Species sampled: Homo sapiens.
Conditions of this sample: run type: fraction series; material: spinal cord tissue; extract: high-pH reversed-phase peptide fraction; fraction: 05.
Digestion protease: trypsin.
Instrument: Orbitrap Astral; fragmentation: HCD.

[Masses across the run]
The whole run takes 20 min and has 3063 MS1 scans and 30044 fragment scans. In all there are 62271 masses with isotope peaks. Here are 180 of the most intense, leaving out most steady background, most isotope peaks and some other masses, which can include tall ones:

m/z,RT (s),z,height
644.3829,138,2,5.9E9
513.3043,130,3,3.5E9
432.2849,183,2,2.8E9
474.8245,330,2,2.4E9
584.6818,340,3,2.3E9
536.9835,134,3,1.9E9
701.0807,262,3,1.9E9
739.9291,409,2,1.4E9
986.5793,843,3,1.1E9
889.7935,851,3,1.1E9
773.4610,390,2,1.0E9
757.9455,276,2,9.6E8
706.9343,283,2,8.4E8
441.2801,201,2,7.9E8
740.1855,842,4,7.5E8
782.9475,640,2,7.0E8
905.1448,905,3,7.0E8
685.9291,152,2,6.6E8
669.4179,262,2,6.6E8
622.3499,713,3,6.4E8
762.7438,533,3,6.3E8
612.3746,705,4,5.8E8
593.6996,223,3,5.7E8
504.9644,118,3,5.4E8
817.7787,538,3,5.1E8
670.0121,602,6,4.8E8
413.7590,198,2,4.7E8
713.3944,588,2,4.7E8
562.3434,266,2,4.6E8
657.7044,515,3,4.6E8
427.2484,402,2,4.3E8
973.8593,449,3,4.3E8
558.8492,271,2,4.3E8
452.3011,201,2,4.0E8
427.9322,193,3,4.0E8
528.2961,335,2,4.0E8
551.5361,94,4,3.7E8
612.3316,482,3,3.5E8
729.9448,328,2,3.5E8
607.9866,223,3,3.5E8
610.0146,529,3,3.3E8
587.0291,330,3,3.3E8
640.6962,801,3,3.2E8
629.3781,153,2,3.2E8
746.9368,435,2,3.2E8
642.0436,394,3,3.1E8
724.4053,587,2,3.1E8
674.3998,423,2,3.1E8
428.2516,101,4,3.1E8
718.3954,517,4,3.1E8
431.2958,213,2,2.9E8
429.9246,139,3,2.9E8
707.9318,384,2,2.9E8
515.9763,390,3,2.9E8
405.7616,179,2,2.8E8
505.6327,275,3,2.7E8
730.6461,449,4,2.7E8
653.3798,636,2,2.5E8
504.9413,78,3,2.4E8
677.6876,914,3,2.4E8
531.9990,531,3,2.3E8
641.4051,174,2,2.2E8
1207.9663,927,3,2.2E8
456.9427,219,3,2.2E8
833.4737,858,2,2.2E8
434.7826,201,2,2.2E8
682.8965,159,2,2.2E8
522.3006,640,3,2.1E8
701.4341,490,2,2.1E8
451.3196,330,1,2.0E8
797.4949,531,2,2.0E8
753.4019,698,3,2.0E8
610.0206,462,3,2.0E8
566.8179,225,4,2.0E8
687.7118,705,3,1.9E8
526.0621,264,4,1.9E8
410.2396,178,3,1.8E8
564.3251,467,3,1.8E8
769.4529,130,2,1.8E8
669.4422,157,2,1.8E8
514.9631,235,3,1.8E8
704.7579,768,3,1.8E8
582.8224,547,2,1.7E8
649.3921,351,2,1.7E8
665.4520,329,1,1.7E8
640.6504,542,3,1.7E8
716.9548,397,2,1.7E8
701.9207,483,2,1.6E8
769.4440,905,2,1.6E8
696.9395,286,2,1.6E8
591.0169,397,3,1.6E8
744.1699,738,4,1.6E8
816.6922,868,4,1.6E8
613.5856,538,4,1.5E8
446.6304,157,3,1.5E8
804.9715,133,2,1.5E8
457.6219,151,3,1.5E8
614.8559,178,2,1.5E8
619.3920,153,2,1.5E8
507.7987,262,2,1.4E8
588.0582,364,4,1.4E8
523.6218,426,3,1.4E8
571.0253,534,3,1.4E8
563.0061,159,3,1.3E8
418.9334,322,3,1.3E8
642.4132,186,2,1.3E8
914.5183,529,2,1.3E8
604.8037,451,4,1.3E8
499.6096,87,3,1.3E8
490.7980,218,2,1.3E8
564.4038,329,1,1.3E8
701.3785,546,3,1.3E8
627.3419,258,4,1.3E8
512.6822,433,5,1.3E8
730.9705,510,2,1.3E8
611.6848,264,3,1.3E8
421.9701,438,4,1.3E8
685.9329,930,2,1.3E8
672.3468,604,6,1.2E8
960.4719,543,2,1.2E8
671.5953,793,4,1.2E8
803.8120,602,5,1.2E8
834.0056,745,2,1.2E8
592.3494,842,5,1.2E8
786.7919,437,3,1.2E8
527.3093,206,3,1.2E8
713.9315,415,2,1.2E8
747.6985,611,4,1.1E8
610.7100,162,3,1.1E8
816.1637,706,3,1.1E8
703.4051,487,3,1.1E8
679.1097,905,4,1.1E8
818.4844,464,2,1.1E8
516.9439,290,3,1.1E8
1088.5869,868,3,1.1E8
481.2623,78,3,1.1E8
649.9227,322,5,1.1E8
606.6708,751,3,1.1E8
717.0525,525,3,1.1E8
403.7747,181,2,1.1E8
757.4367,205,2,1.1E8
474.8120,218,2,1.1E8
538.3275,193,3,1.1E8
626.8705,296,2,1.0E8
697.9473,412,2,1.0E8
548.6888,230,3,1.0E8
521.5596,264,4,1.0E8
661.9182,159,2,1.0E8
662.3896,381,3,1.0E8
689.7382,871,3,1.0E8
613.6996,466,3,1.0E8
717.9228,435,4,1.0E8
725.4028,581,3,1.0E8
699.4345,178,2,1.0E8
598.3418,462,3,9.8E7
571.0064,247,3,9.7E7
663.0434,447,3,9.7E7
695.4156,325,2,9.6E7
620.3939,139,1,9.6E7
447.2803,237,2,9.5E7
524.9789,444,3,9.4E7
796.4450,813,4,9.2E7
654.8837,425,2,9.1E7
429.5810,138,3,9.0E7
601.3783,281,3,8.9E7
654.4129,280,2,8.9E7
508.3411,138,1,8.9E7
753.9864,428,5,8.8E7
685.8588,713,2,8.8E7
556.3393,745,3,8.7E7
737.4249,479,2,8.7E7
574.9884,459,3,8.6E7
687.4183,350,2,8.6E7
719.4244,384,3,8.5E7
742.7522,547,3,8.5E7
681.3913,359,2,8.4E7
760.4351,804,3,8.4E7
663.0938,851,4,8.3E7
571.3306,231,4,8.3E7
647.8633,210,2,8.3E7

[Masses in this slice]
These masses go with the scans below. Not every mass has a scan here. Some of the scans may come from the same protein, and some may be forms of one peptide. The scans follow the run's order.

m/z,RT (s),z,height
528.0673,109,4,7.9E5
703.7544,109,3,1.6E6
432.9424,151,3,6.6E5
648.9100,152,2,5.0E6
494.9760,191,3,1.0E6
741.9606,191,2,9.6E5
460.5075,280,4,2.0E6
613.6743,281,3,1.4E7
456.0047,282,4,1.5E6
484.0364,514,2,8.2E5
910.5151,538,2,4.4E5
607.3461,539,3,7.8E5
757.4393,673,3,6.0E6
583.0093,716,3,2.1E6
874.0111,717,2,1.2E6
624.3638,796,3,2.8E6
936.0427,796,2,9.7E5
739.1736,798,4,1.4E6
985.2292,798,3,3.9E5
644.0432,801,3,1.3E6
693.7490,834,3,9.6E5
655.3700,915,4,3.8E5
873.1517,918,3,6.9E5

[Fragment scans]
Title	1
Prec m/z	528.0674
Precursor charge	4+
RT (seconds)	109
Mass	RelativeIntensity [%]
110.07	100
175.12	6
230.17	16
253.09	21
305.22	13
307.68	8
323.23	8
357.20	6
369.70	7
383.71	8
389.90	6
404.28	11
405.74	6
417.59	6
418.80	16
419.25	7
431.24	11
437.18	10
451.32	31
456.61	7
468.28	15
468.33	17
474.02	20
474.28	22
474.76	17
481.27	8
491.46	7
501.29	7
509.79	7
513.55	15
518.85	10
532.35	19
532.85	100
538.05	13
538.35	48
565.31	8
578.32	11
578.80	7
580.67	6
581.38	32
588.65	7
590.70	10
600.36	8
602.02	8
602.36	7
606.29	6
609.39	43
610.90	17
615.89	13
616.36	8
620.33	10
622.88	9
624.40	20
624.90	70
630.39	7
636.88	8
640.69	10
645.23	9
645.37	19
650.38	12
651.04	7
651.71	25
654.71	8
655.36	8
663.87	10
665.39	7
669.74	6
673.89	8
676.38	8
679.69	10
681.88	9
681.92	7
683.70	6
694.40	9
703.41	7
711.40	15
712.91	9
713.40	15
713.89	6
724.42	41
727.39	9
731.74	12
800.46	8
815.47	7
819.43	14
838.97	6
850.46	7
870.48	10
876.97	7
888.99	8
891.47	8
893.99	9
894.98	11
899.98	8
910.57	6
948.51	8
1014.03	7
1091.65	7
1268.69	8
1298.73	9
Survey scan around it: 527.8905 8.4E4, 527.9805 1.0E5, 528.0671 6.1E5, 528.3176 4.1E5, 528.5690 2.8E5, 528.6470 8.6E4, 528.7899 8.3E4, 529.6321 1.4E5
Peak assignments:
451.32  y1 +K[TMTpro]
538.35  y2 +S
609.39  y3 +A
724.42  y4 +D
431.24  y5²⁺ +H
948.51  y6 +S
474.76  y6²⁺
404.28  b1 +[TMTpro]-V
418.80  b2²⁺ +K[TMTpro]
468.33  b3²⁺ +V
532.85  b4²⁺ +E
581.38  b5²⁺ +P
624.90  b6²⁺ +S
578.80  y8-H2O²⁺
615.89  b6-H2O²⁺
253.09  int(HD)
110.07  H immonium
305.22  tag ion
Candidate: [TMTpro]-VK[TMTpro]VEPSHDASK[TMTpro], probability 0.99
Protein: Filamin-A (FLNA, P21333)

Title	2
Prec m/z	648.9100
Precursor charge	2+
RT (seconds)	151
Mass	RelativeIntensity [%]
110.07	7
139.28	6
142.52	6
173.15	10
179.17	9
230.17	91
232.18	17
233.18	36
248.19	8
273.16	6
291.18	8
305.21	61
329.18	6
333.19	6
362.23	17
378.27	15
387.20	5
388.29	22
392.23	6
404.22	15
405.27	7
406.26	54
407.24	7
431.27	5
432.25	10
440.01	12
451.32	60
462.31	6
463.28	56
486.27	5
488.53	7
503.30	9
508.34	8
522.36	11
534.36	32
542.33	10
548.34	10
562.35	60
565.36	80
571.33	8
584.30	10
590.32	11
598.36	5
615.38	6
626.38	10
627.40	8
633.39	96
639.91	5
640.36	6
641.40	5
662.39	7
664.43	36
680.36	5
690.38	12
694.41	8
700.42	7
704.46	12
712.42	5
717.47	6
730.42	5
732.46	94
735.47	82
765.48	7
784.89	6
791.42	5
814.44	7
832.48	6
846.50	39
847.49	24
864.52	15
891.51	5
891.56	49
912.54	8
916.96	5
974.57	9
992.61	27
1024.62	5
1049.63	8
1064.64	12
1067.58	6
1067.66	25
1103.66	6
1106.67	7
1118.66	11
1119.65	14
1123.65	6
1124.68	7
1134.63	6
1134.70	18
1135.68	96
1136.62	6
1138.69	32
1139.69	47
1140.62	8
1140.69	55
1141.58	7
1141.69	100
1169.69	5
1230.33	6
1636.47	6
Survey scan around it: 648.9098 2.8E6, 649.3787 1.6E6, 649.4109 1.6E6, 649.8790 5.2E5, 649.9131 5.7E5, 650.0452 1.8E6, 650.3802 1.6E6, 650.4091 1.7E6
Peak assignments:
451.32  y1 +K[TMTpro]
565.36  y2 +N
664.43  y3 +V
735.47  y4 +A
891.56  y6 +GV
406.26  b1 +[TMTpro]-T
463.28  b2 +G
562.35  b3 +V
633.39  b4 +A
732.46  b5 +V
846.50  b6 +N
548.34  y2-NH3
615.38  b4-H2O
378.27  a1
534.36  a3
704.46  a5
305.21  tag ion
Candidate: [TMTpro]-TGVAVNK[TMTpro], probability 0.99
Protein: Filamin-A (FLNA, P21333)

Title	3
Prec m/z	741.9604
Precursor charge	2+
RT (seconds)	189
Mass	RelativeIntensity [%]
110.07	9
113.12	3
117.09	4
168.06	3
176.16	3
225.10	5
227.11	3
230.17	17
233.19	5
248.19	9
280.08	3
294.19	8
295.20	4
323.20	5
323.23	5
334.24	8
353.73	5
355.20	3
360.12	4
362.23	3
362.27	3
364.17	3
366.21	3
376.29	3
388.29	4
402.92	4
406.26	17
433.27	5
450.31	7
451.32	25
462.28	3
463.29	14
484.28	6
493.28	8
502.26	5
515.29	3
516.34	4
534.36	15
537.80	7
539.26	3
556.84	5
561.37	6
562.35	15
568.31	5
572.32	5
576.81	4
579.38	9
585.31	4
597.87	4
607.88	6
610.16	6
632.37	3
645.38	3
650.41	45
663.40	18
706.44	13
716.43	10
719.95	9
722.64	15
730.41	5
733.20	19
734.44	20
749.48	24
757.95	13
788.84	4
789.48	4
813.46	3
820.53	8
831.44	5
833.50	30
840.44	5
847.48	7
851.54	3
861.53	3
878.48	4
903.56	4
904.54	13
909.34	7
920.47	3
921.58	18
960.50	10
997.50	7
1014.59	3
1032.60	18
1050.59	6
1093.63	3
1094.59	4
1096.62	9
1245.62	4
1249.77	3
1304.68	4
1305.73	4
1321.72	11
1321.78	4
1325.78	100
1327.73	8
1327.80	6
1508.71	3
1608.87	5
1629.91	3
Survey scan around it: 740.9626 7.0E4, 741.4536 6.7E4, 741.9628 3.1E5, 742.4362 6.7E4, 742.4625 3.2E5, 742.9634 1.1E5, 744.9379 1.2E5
Peak assignments:
451.32  y1 +K[TMTpro]
579.38  y2 +Q
650.41  y3 +A
749.48  y4 +V
820.53  y5 +A
921.58  y6 +T
406.26  b1 +[TMTpro]-T
463.29  b2 +G
562.35  b3 +V
663.40  b4 +T
734.44  b5 +A
833.50  b6 +V
904.54  b7 +A
1032.60  b8 +Q
561.37  y2-H2O
903.56  y6-H2O
645.38  b4-H2O
716.43  b5-H2O
1014.59  b8-H2O
534.36  a3
706.44  a5
Candidate: [TMTpro]-TGVTAVAQK[TMTpro], probability 0.99
Protein: Alpha-synuclein (SNCA, P37840)

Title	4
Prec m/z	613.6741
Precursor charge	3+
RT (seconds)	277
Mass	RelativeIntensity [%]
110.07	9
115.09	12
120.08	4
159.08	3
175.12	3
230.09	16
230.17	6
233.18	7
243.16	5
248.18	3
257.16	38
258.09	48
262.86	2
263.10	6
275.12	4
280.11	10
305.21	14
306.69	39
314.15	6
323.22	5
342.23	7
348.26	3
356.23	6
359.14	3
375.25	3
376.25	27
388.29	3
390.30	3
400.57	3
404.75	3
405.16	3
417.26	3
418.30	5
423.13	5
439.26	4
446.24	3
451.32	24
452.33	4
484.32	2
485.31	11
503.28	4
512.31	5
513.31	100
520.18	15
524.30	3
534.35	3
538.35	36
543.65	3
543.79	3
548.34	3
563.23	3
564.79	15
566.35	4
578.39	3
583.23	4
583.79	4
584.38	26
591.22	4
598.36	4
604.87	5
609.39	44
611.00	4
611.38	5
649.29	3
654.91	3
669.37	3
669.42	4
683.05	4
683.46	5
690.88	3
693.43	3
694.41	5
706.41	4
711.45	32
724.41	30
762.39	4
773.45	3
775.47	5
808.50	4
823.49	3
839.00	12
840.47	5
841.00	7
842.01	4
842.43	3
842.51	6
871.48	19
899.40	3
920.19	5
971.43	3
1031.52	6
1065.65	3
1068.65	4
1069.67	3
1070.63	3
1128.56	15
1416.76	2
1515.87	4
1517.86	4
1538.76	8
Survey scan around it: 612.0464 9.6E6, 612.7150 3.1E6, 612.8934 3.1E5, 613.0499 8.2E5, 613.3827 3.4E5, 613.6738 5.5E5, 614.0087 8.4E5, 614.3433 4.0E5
Peak assignments:
451.32  y1 +K[TMTpro]
538.35  y2 +S
609.39  y3 +A
724.41  y4 +D
871.48  y5 +F
1031.52  y6 +C[Carbamidomethyl]
1128.56  y7 +P
564.79  y7²⁺
376.25  b1 +[TMTpro]-A
513.31  b2 +H
257.16  b2²⁺
306.69  b3²⁺ +V
711.45  b4 +V
356.23  b4²⁺
808.50  b5 +P
404.75  b5²⁺
348.26  a1
485.31  a2
584.38  a3
683.46  a4
159.08  int(AS)
230.09  int(PC[Carbamidomethyl]-CO)
258.09  int(PC[Carbamidomethyl])
263.10  int(FD)
405.16  int(PC[Carbamidomethyl]F)
423.13  int(C[Carbamidomethyl]FD)
520.18  int(PC[Carbamidomethyl]FD)
591.22  int(PC[Carbamidomethyl]FDA)
110.07  H immonium
120.08  F immonium
305.21  tag ion
Candidate: [TMTpro]-AHVVPC[Carbamidomethyl]FDASK[TMTpro], probability 0.99
Protein: Filamin-A (FLNA, P21333)

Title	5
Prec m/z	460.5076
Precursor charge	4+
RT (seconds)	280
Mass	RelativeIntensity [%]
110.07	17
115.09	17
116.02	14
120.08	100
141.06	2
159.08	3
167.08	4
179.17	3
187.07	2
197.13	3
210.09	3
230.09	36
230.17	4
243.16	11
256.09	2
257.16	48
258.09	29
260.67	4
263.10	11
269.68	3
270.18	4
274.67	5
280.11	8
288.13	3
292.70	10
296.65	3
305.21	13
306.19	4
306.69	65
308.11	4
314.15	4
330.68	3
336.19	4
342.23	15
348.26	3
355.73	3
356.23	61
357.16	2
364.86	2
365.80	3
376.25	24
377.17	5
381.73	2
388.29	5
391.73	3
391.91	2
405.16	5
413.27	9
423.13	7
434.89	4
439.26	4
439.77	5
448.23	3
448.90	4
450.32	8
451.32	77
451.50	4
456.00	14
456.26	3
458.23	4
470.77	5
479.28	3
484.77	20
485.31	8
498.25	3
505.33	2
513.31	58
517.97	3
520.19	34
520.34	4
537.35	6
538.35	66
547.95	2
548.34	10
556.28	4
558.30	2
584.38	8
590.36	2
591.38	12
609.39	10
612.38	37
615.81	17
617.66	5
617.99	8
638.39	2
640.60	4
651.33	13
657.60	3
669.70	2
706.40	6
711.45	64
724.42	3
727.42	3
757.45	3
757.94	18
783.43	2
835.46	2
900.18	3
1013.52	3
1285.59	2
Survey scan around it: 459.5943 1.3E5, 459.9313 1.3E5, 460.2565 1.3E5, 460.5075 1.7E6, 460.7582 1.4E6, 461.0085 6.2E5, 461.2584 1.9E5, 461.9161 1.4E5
The same neutral mass as scan 4, at another charge and at about the same time. The peaks in common include scan 4's b2²⁺, b3²⁺, b4, b4²⁺, y1, y2, y3 and y4.
Peak assignments:
451.32  y1 +K[TMTpro]
538.35  y2 +S
269.68  y2²⁺
609.39  y3 +A
724.42  y4 +D
376.25  b1 +[TMTpro]-A
513.31  b2 +H
257.16  b2²⁺
612.38  b3 +V
306.69  b3²⁺
711.45  b4 +V
356.23  b4²⁺
484.77  b6²⁺ +PC[Carbamidomethyl]
558.30  b7²⁺ +F
615.81  b8²⁺ +D
651.33  b9²⁺ +A
520.34  y2-H2O
260.67  y2-H2O²⁺
591.38  y3-H2O
706.40  y4-H2O
348.26  a1
485.31  a2
584.38  a3
456.00  precursor-H2O⁴⁺
456.26  precursor-NH3⁴⁺
141.06  int(AS-H2O)
159.08  int(AS)
187.07  int(DA)
197.13  int(VP)
230.09  int(PC[Carbamidomethyl]-CO)
258.09  int(PC[Carbamidomethyl])
263.10  int(FD)
280.11  int(C[Carbamidomethyl]F-CO)
308.11  int(C[Carbamidomethyl]F)
357.16  int(VPC[Carbamidomethyl])
405.16  int(PC[Carbamidomethyl]F)
423.13  int(C[Carbamidomethyl]FD)
520.19  int(PC[Carbamidomethyl]FD)
110.07  H immonium
120.08  F immonium
305.21  tag ion
Candidate: [TMTpro]-AHVVPC[Carbamidomethyl]FDASK[TMTpro], probability 0.99
Protein: Filamin-A (FLNA, P21333)

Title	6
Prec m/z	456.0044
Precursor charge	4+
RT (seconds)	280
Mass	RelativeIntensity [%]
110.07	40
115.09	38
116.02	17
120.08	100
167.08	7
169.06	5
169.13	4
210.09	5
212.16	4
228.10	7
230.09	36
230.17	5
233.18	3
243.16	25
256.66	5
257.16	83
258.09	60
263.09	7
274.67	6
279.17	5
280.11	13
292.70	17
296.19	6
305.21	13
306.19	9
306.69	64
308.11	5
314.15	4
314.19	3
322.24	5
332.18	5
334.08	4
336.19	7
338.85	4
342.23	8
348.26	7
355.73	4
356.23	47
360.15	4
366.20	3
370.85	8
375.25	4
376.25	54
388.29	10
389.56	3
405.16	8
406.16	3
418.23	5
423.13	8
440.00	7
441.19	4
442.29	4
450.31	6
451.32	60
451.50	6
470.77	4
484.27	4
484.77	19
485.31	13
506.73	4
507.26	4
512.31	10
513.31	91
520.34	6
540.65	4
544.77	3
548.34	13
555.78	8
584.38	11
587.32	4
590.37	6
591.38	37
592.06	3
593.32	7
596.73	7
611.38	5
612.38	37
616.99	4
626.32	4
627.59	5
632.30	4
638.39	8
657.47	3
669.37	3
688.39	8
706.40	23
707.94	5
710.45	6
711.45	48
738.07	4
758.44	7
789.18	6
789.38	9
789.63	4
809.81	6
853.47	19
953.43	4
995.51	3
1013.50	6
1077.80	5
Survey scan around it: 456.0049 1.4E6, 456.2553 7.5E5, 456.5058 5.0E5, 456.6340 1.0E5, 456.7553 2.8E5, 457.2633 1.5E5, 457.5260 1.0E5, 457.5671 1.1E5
Relative to scan 4, this peptide measures about 18.01 Da lighter. The peaks in common include scan 4's b1, b2, b2²⁺, b3²⁺, b4, b4²⁺ and y1. Shifted by that mass: that scan's y2 to 520.34, y3 to 591.38, y4 to 706.40, y5 to 853.47, y6 to 1013.50.
Peak assignments:
451.32  y1 +K[TMTpro]
520.34  y2 +S[Dehydrated]
591.38  y3 +A
296.19  y3²⁺
706.40  y4 +D
853.47  y5 +F
1013.50  y6 +C[Carbamidomethyl]
507.26  y6²⁺
555.78  y7²⁺ +P
376.25  b1 +[TMTpro]-A
513.31  b2 +H
257.16  b2²⁺
612.38  b3 +V
306.69  b3²⁺
711.45  b4 +V
356.23  b4²⁺
484.77  b6²⁺ +PC[Carbamidomethyl]
688.39  y4-H2O
418.23  y5-H2O²⁺
348.26  a1
485.31  a2
584.38  a3
451.50  precursor-H2O⁴⁺
230.09  int(PC[Carbamidomethyl]-CO)
258.09  int(PC[Carbamidomethyl])
280.11  int(C[Carbamidomethyl]F-CO)
308.11  int(C[Carbamidomethyl]F)
405.16  int(PC[Carbamidomethyl]F)
423.13  int(C[Carbamidomethyl]FD)
110.07  H immonium
120.08  F immonium
305.21  tag ion
Candidate: [TMTpro]-AHVVPC[Carbamidomethyl]FDAS[Dehydrated]K[TMTpro], probability 0.90
Protein: Filamin-A (FLNA, P21333)

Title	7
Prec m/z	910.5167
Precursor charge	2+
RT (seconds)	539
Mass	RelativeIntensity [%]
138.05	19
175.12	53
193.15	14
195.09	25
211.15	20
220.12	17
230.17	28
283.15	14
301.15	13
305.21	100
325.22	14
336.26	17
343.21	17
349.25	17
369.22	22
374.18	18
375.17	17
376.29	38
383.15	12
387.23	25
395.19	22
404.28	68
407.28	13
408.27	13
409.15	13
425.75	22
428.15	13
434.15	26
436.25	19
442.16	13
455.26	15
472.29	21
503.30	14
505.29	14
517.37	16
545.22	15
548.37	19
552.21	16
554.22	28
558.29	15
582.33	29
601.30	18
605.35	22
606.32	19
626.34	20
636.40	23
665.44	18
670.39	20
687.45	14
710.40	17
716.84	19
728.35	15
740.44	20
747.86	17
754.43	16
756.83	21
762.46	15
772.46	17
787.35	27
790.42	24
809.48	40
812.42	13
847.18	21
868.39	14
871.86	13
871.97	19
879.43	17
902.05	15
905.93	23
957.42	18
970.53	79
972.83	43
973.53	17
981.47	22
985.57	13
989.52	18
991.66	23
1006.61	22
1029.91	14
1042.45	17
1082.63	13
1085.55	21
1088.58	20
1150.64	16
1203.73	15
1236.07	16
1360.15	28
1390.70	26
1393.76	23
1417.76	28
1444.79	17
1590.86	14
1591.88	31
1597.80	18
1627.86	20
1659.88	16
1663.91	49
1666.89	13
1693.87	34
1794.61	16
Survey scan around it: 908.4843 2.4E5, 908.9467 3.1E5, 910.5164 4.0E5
Peak assignments:
175.12  y1 +R
472.29  y4 +SPI
670.39  y6 +PT
970.53  y9 +QAT
1085.55  y10 +D
404.28  b1 +[TMTpro]-V
517.37  b2 +L
1150.64  b8
455.26  y4-NH3
1417.76  b11-H2O
376.29  a1
305.21  tag ion
Candidate: [TMTpro]-VLFADQATPTSPIR, probability 0.99
Protein: Filamin-A (FLNA, P21333)

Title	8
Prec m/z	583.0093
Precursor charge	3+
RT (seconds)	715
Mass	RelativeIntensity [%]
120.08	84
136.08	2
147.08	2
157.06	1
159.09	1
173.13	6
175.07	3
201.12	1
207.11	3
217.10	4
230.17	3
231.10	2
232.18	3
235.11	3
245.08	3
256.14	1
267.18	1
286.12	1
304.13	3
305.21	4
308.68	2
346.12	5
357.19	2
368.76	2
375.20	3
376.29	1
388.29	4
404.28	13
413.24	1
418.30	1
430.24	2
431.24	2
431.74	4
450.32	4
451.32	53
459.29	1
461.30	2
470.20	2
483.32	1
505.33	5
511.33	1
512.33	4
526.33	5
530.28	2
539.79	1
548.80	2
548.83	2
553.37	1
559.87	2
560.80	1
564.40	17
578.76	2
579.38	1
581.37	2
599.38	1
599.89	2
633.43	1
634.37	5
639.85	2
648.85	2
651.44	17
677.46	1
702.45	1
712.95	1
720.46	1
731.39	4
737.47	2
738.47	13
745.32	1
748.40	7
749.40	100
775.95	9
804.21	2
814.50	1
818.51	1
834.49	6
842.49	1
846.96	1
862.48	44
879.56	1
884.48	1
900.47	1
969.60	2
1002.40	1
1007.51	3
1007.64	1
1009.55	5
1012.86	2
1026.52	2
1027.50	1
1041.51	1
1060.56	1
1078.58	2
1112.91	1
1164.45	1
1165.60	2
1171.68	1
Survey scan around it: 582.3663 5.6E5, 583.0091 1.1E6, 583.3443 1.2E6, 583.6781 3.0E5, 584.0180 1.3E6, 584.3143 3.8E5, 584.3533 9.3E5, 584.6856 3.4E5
Peak assignments:
451.32  y1 +K[TMTpro]
564.40  y2 +L
651.44  y3 +S
738.47  y4 +S
404.28  b1 +[TMTpro]-V
505.33  b2 +T
634.37  b3 +E
749.40  b4 +D
862.48  b5 +L
1009.55  b6 +F
633.43  y3-H2O
720.46  y4-H2O
731.39  b4-H2O
1078.58  b7-H2O
1165.60  b8-H2O
376.29  a1
834.49  a5
147.08  int(SS-CO)
157.06  int(SS-H2O)
173.13  int(SL-CO)
175.07  int(SS)
201.12  int(SL)
207.11  int(FS-CO)
217.10  int(FS-H2O)
231.10  int(TE)
235.11  int(FS)
245.08  int(ED)
346.12  int(TED)
120.08  F immonium
305.21  tag ion
Candidate: [TMTpro]-VTEDLFSSLK[TMTpro], probability 0.99
Protein: Nck-associated protein 1-like (NCKAP1L, P55160)

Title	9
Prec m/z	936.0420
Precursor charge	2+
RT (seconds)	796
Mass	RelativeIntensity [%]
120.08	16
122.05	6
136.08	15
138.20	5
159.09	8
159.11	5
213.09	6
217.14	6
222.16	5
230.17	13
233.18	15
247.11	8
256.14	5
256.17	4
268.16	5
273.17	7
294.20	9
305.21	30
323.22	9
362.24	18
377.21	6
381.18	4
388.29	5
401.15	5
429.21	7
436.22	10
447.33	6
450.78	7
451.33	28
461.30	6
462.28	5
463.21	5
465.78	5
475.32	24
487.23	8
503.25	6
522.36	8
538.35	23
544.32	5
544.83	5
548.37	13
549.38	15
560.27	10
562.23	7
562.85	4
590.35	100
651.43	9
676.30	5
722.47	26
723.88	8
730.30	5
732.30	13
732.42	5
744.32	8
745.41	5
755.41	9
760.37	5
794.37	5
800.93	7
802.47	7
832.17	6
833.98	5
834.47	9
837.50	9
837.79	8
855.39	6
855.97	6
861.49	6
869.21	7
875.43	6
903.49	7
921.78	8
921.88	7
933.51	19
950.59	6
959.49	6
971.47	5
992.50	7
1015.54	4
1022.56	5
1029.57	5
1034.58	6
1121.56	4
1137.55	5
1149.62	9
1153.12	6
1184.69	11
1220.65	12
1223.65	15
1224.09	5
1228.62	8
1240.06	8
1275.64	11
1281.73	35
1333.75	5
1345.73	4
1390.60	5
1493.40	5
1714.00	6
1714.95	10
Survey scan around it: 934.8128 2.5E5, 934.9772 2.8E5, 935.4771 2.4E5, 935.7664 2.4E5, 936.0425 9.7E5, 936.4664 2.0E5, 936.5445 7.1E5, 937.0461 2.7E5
Peak assignments:
451.33  y1 +K[TMTpro]
538.35  y2 +S
651.43  y3 +L
722.47  y4 +A
837.50  y5 +D
950.59  y6 +L
1184.69  y8 +FS
1281.73  y9 +P
362.24  b1 +[TMTpro]-G
475.32  b2 +I
590.35  b3 +D
834.47  b5 +PF
1034.58  b7 +SL
1149.62  b8 +D
1220.65  b9 +A
1333.75  b10 +L
903.49  b6-H2O
447.33  a2
560.27  int(PFSLD)
120.08  F immonium
305.21  tag ion
Candidate: [TMTpro]-GIDPFSLDALSK[TMTpro], probability 0.99
Protein: T-complex protein 1 subunit zeta (CCT6A, P40227)

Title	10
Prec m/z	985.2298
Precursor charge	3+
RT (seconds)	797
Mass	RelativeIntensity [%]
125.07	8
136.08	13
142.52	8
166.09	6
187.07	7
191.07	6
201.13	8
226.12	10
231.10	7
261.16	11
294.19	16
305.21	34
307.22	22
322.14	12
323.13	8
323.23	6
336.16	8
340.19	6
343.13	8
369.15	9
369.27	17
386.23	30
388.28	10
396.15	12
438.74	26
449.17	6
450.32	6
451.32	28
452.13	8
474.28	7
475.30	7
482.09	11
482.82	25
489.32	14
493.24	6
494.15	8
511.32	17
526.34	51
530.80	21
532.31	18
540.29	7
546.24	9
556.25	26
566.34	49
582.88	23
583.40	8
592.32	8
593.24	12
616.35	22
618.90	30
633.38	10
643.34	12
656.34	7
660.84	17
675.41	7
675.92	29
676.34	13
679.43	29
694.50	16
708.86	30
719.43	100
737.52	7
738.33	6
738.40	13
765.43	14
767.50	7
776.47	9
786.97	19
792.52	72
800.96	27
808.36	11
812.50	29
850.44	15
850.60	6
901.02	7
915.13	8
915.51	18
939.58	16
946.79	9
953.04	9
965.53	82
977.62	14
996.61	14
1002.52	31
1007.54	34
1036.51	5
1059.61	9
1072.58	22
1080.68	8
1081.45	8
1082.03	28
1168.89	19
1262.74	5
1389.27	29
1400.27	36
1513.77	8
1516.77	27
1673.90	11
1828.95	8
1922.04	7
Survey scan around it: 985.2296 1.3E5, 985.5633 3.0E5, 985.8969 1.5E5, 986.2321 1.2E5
Peak assignments:
451.32  y1 +K[TMTpro]
566.34  y2 +D
679.43  y3 +L
792.52  y4 +L
939.58  y5 +F
996.61  y6 +G
737.52  b1 +[TMTpro]-K[TMTpro]
850.60  b2 +L
482.82  b4²⁺ +GG
526.34  b5²⁺ +S
582.88  b6²⁺ +L
675.92  b8²⁺ +AD
719.43  b9²⁺ +S
800.96  b10²⁺ +Y
1072.58  b15-H2O²⁺
449.17  int(DEGF)
136.08  Y immonium
305.21  tag ion
Candidate: [TMTpro]-K[TMTpro]LGGSLADSYLDEGFLLDK[TMTpro], probability 0.99
Protein: T-complex protein 1 subunit beta (CCT2, P78371)

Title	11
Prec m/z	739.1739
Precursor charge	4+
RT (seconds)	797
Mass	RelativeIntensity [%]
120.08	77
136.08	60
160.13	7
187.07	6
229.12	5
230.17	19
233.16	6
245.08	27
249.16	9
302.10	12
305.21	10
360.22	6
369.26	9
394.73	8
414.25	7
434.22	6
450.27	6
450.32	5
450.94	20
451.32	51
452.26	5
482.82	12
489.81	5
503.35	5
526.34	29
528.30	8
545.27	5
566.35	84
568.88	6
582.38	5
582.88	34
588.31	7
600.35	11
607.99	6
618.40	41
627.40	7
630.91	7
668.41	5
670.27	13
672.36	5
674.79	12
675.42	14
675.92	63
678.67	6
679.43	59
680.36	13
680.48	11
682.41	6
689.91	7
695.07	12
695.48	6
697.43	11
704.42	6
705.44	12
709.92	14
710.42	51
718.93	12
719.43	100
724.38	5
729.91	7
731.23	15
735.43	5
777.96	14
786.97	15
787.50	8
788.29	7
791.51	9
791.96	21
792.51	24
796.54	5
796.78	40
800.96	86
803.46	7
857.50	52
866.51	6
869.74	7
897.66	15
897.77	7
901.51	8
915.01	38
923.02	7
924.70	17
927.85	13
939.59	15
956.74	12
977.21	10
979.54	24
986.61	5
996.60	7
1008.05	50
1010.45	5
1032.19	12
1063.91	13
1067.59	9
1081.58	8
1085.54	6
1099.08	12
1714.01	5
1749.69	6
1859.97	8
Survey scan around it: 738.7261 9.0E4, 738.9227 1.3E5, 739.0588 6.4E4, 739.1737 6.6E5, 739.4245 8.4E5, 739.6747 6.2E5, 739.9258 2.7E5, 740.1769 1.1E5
The same neutral mass as scan 10, at another charge and at about the same time. The peaks in common include scan 10's b8²⁺, b9²⁺, b10²⁺, y1, y2, y3, y4 and y6.
Peak assignments:
451.32  y1 +K[TMTpro]
566.35  y2 +D
679.43  y3 +L
792.51  y4 +L
996.60  y6 +GF
369.26  b1²⁺ +[TMTpro]-K[TMTpro]
482.82  b4²⁺ +LGG
526.34  b5²⁺ +S
582.88  b6²⁺ +L
618.40  b7²⁺ +A
675.92  b8²⁺ +D
719.43  b9²⁺ +S
800.96  b10²⁺ +Y
1714.01  b11 +L
857.50  b11²⁺
915.01  b12²⁺ +D
979.54  b13²⁺ +E
1008.05  b14²⁺ +G
1081.58  b15²⁺ +F
710.42  b9-H2O²⁺
791.96  b10-H2O²⁺
187.07  int(AD)
229.12  int(LD)
245.08  int(DE)
120.08  F immonium
136.08  Y immonium
305.21  tag ion
Candidate: [TMTpro]-K[TMTpro]LGGSLADSYLDEGFLLDK[TMTpro], probability 0.99
Protein: T-complex protein 1 subunit beta (CCT2, P78371)

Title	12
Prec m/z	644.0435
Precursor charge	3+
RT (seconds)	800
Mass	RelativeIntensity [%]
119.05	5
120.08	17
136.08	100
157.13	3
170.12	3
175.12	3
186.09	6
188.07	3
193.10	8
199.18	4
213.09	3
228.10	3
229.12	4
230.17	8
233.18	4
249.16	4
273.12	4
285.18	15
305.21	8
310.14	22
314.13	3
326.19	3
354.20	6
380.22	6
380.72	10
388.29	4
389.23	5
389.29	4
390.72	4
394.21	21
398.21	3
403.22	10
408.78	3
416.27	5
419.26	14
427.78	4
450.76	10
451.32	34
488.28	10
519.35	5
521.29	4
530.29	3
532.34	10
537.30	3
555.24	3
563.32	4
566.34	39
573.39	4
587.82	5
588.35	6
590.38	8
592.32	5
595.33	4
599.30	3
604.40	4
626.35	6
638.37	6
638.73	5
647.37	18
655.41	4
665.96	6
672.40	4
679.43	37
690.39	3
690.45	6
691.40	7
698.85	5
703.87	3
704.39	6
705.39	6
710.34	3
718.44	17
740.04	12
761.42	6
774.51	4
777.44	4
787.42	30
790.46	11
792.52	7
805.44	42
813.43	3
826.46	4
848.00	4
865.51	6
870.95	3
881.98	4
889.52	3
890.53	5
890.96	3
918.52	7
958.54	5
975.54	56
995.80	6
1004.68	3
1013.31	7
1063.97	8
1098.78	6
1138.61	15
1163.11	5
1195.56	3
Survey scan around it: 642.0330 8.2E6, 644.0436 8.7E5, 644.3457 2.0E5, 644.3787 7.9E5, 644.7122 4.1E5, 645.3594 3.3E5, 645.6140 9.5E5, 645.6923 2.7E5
Peak assignments:
451.32  y1 +K[TMTpro]
566.34  y2 +D
679.43  y3 +L
792.52  y4 +L
419.26  b1 +[TMTpro]-N
532.34  b2 +L
647.37  b3 +D
704.39  b4 +G
805.44  b5 +T
918.52  b6 +L
975.54  b7 +G
1138.61  b8 +Y
774.51  y4-H2O
787.42  b5-H2O
777.44  a5
890.53  a6
638.37  precursor-NH3³⁺
229.12  int(LD)
136.08  Y immonium
305.21  tag ion
Candidate: [TMTpro]-NLDGTLGYLLDK[TMTpro], probability 0.99
Protein: Protein zer-1 homolog (ZER1, Q7Z7L7)

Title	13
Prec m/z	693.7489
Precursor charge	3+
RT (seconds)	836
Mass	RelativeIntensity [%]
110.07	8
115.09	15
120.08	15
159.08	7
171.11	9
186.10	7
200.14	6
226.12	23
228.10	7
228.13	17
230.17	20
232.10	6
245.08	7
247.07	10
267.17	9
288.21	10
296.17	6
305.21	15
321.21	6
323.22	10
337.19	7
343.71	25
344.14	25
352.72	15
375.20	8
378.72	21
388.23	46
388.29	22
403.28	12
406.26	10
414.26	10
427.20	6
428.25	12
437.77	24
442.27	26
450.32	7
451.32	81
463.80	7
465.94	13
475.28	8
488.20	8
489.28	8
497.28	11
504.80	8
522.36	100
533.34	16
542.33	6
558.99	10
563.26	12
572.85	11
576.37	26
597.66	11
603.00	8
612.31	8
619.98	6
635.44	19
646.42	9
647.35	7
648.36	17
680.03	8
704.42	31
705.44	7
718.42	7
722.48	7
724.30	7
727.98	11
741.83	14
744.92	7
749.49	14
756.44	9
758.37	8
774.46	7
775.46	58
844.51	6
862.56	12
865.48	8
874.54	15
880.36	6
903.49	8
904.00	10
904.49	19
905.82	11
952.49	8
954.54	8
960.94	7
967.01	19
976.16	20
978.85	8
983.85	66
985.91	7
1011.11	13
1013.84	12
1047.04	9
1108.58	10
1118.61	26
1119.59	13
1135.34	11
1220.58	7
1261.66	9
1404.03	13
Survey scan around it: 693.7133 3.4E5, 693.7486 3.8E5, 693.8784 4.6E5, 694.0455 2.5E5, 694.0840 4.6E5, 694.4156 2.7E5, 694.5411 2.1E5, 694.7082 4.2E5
Peak assignments:
451.32  y1 +K[TMTpro]
522.36  y2 +A
635.44  y3 +I
749.49  y4 +N
862.56  y5 +L
576.37  b3 +[TMTpro]-VAT
704.42  b4 +Q
775.46  b5 +A
874.54  b6 +V
1118.61  b8 +ED
344.14  int(VED)
305.21  tag ion
Candidate: [TMTpro]-VATQAVEDVLNIAK[TMTpro], probability 0.99
Protein: NAD kinase 2, mitochondrial (NADK2, Q4G0N4)

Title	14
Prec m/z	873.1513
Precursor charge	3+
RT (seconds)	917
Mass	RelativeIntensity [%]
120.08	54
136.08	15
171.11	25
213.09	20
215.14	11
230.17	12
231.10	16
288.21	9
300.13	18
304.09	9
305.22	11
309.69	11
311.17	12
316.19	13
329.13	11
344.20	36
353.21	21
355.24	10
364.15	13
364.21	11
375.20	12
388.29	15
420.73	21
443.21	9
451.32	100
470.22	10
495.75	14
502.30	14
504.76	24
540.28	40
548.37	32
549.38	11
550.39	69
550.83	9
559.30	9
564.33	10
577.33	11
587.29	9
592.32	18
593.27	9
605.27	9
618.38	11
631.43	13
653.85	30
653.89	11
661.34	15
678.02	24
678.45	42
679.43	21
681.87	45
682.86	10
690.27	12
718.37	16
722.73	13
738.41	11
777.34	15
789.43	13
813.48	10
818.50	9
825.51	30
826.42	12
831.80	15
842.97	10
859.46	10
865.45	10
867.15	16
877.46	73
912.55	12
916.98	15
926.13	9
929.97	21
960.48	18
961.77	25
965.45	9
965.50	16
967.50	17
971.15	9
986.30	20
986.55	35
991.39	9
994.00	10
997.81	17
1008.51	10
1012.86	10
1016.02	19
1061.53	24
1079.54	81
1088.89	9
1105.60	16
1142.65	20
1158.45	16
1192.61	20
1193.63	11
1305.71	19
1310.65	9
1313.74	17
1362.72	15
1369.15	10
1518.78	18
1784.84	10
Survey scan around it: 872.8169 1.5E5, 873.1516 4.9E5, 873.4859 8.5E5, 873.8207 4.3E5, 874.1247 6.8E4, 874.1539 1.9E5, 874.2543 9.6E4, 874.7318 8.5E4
Peak assignments:
451.32  y1 +K[TMTpro]
550.39  y2 +V
678.45  y3 +Q
825.51  y4 +F
912.55  y5 +S
1142.65  y7 +TE
592.32  b3 +[TMTpro]-EGT
877.46  b6 +IGD
1008.51  b7 +M
1079.54  b8 +A
1192.61  b9 +I
1305.71  b10 +L
1362.72  b11 +G
859.46  b6-H2O
1061.53  b8-H2O
564.33  a3
867.15  precursor-H2O³⁺
304.09  int(GDM)
364.15  int(ESF)
375.20  int(FQV)
120.08  F immonium
Candidate: [TMTpro]-EGTIGDMAILGITESFQVK[TMTpro], probability 0.99
Protein: T-complex protein 1 subunit beta (CCT2, P78371)

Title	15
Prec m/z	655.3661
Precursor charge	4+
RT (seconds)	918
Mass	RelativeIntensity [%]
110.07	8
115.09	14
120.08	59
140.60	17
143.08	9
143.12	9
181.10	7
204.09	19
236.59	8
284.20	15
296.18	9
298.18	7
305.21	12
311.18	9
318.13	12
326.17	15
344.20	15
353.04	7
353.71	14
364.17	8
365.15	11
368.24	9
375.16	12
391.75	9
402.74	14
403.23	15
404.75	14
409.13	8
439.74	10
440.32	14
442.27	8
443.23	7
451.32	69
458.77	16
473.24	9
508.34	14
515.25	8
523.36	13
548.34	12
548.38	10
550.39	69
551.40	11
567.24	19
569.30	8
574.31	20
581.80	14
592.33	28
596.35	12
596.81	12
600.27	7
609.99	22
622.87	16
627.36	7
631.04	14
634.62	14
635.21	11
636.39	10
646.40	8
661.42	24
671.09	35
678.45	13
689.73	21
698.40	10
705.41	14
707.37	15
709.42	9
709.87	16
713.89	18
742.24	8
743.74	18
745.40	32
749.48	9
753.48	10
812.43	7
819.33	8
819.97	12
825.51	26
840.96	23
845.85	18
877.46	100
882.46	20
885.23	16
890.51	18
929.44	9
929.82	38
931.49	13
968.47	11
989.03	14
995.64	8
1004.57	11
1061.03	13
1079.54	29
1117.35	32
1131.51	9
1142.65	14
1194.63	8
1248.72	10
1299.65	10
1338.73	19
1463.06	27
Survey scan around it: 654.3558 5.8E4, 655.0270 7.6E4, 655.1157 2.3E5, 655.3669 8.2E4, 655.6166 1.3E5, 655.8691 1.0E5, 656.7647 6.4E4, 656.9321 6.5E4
Peak assignments:
451.32  y1 +K[TMTpro]
550.39  y2 +V
678.45  y3 +Q
825.51  y4 +F
592.33  b3 +[TMTpro]-EGT
705.41  b4 +I
877.46  b6 +GD
1079.54  b8 +MA
661.42  y3-NH3
404.75  y4-NH3²⁺
574.31  b3-H2O
284.20  int(ILG)
318.13  int(TES)
120.08  F immonium
305.21  tag ion
Candidate: [TMTpro]-EGTIGDMAILGITESFQVK[TMTpro] via the M+1 peak, probability 0.99
Protein: T-complex protein 1 subunit beta (CCT2, P78371)

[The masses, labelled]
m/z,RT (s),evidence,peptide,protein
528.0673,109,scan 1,[TMTpro]-VK[TMTpro]VEPSHDASK[TMTpro],FLNA
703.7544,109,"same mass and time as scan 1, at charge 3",[TMTpro]-VK[TMTpro]VEPSHDASK[TMTpro],FLNA
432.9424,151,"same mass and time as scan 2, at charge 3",[TMTpro]-TGVAVNK[TMTpro],FLNA
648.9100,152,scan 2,[TMTpro]-TGVAVNK[TMTpro],FLNA
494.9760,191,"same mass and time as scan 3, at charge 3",[TMTpro]-TGVTAVAQK[TMTpro],SNCA
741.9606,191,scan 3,[TMTpro]-TGVTAVAQK[TMTpro],SNCA
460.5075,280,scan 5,[TMTpro]-AHVVPC[Carbamidomethyl]FDASK[TMTpro],FLNA
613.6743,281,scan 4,[TMTpro]-AHVVPC[Carbamidomethyl]FDASK[TMTpro],FLNA
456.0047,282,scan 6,[TMTpro]-AHVVPC[Carbamidomethyl]FDAS[Dehydrated]K[TMTpro],FLNA
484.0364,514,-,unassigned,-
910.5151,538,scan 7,[TMTpro]-VLFADQATPTSPIR,FLNA
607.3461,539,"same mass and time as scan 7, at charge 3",[TMTpro]-VLFADQATPTSPIR,FLNA
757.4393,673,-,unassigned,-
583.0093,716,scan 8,[TMTpro]-VTEDLFSSLK[TMTpro],NCKAP1L
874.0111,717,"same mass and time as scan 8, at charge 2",[TMTpro]-VTEDLFSSLK[TMTpro],NCKAP1L
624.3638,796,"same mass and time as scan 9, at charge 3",[TMTpro]-GIDPFSLDALSK[TMTpro],CCT6A
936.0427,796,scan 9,[TMTpro]-GIDPFSLDALSK[TMTpro],CCT6A
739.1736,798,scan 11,[TMTpro]-K[TMTpro]LGGSLADSYLDEGFLLDK[TMTpro],CCT2
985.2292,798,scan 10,[TMTpro]-K[TMTpro]LGGSLADSYLDEGFLLDK[TMTpro],CCT2
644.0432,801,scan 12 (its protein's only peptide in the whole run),[TMTpro]-NLDGTLGYLLDK[TMTpro],ZER1 (rests on one peptide)
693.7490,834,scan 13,[TMTpro]-VATQAVEDVLNIAK[TMTpro],NADK2
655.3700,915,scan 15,[TMTpro]-EGTIGDMAILGITESFQVK[TMTpro] via the M+1 peak,CCT2
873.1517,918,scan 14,[TMTpro]-EGTIGDMAILGITESFQVK[TMTpro],CCT2

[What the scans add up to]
- Scans 1, 2, 4, 5, 6 and 7: 4 peptides of Filamin-A (FLNA, P21333). These scans cover residues 685-691, 850-874 and 1152-1162 of its 2647 residues.
- Scans 10, 11, 14 and 15: 2 peptides of T-complex protein 1 subunit beta (CCT2, P78371). These scans cover residues 204-222 and 482-500 of its 535 residues.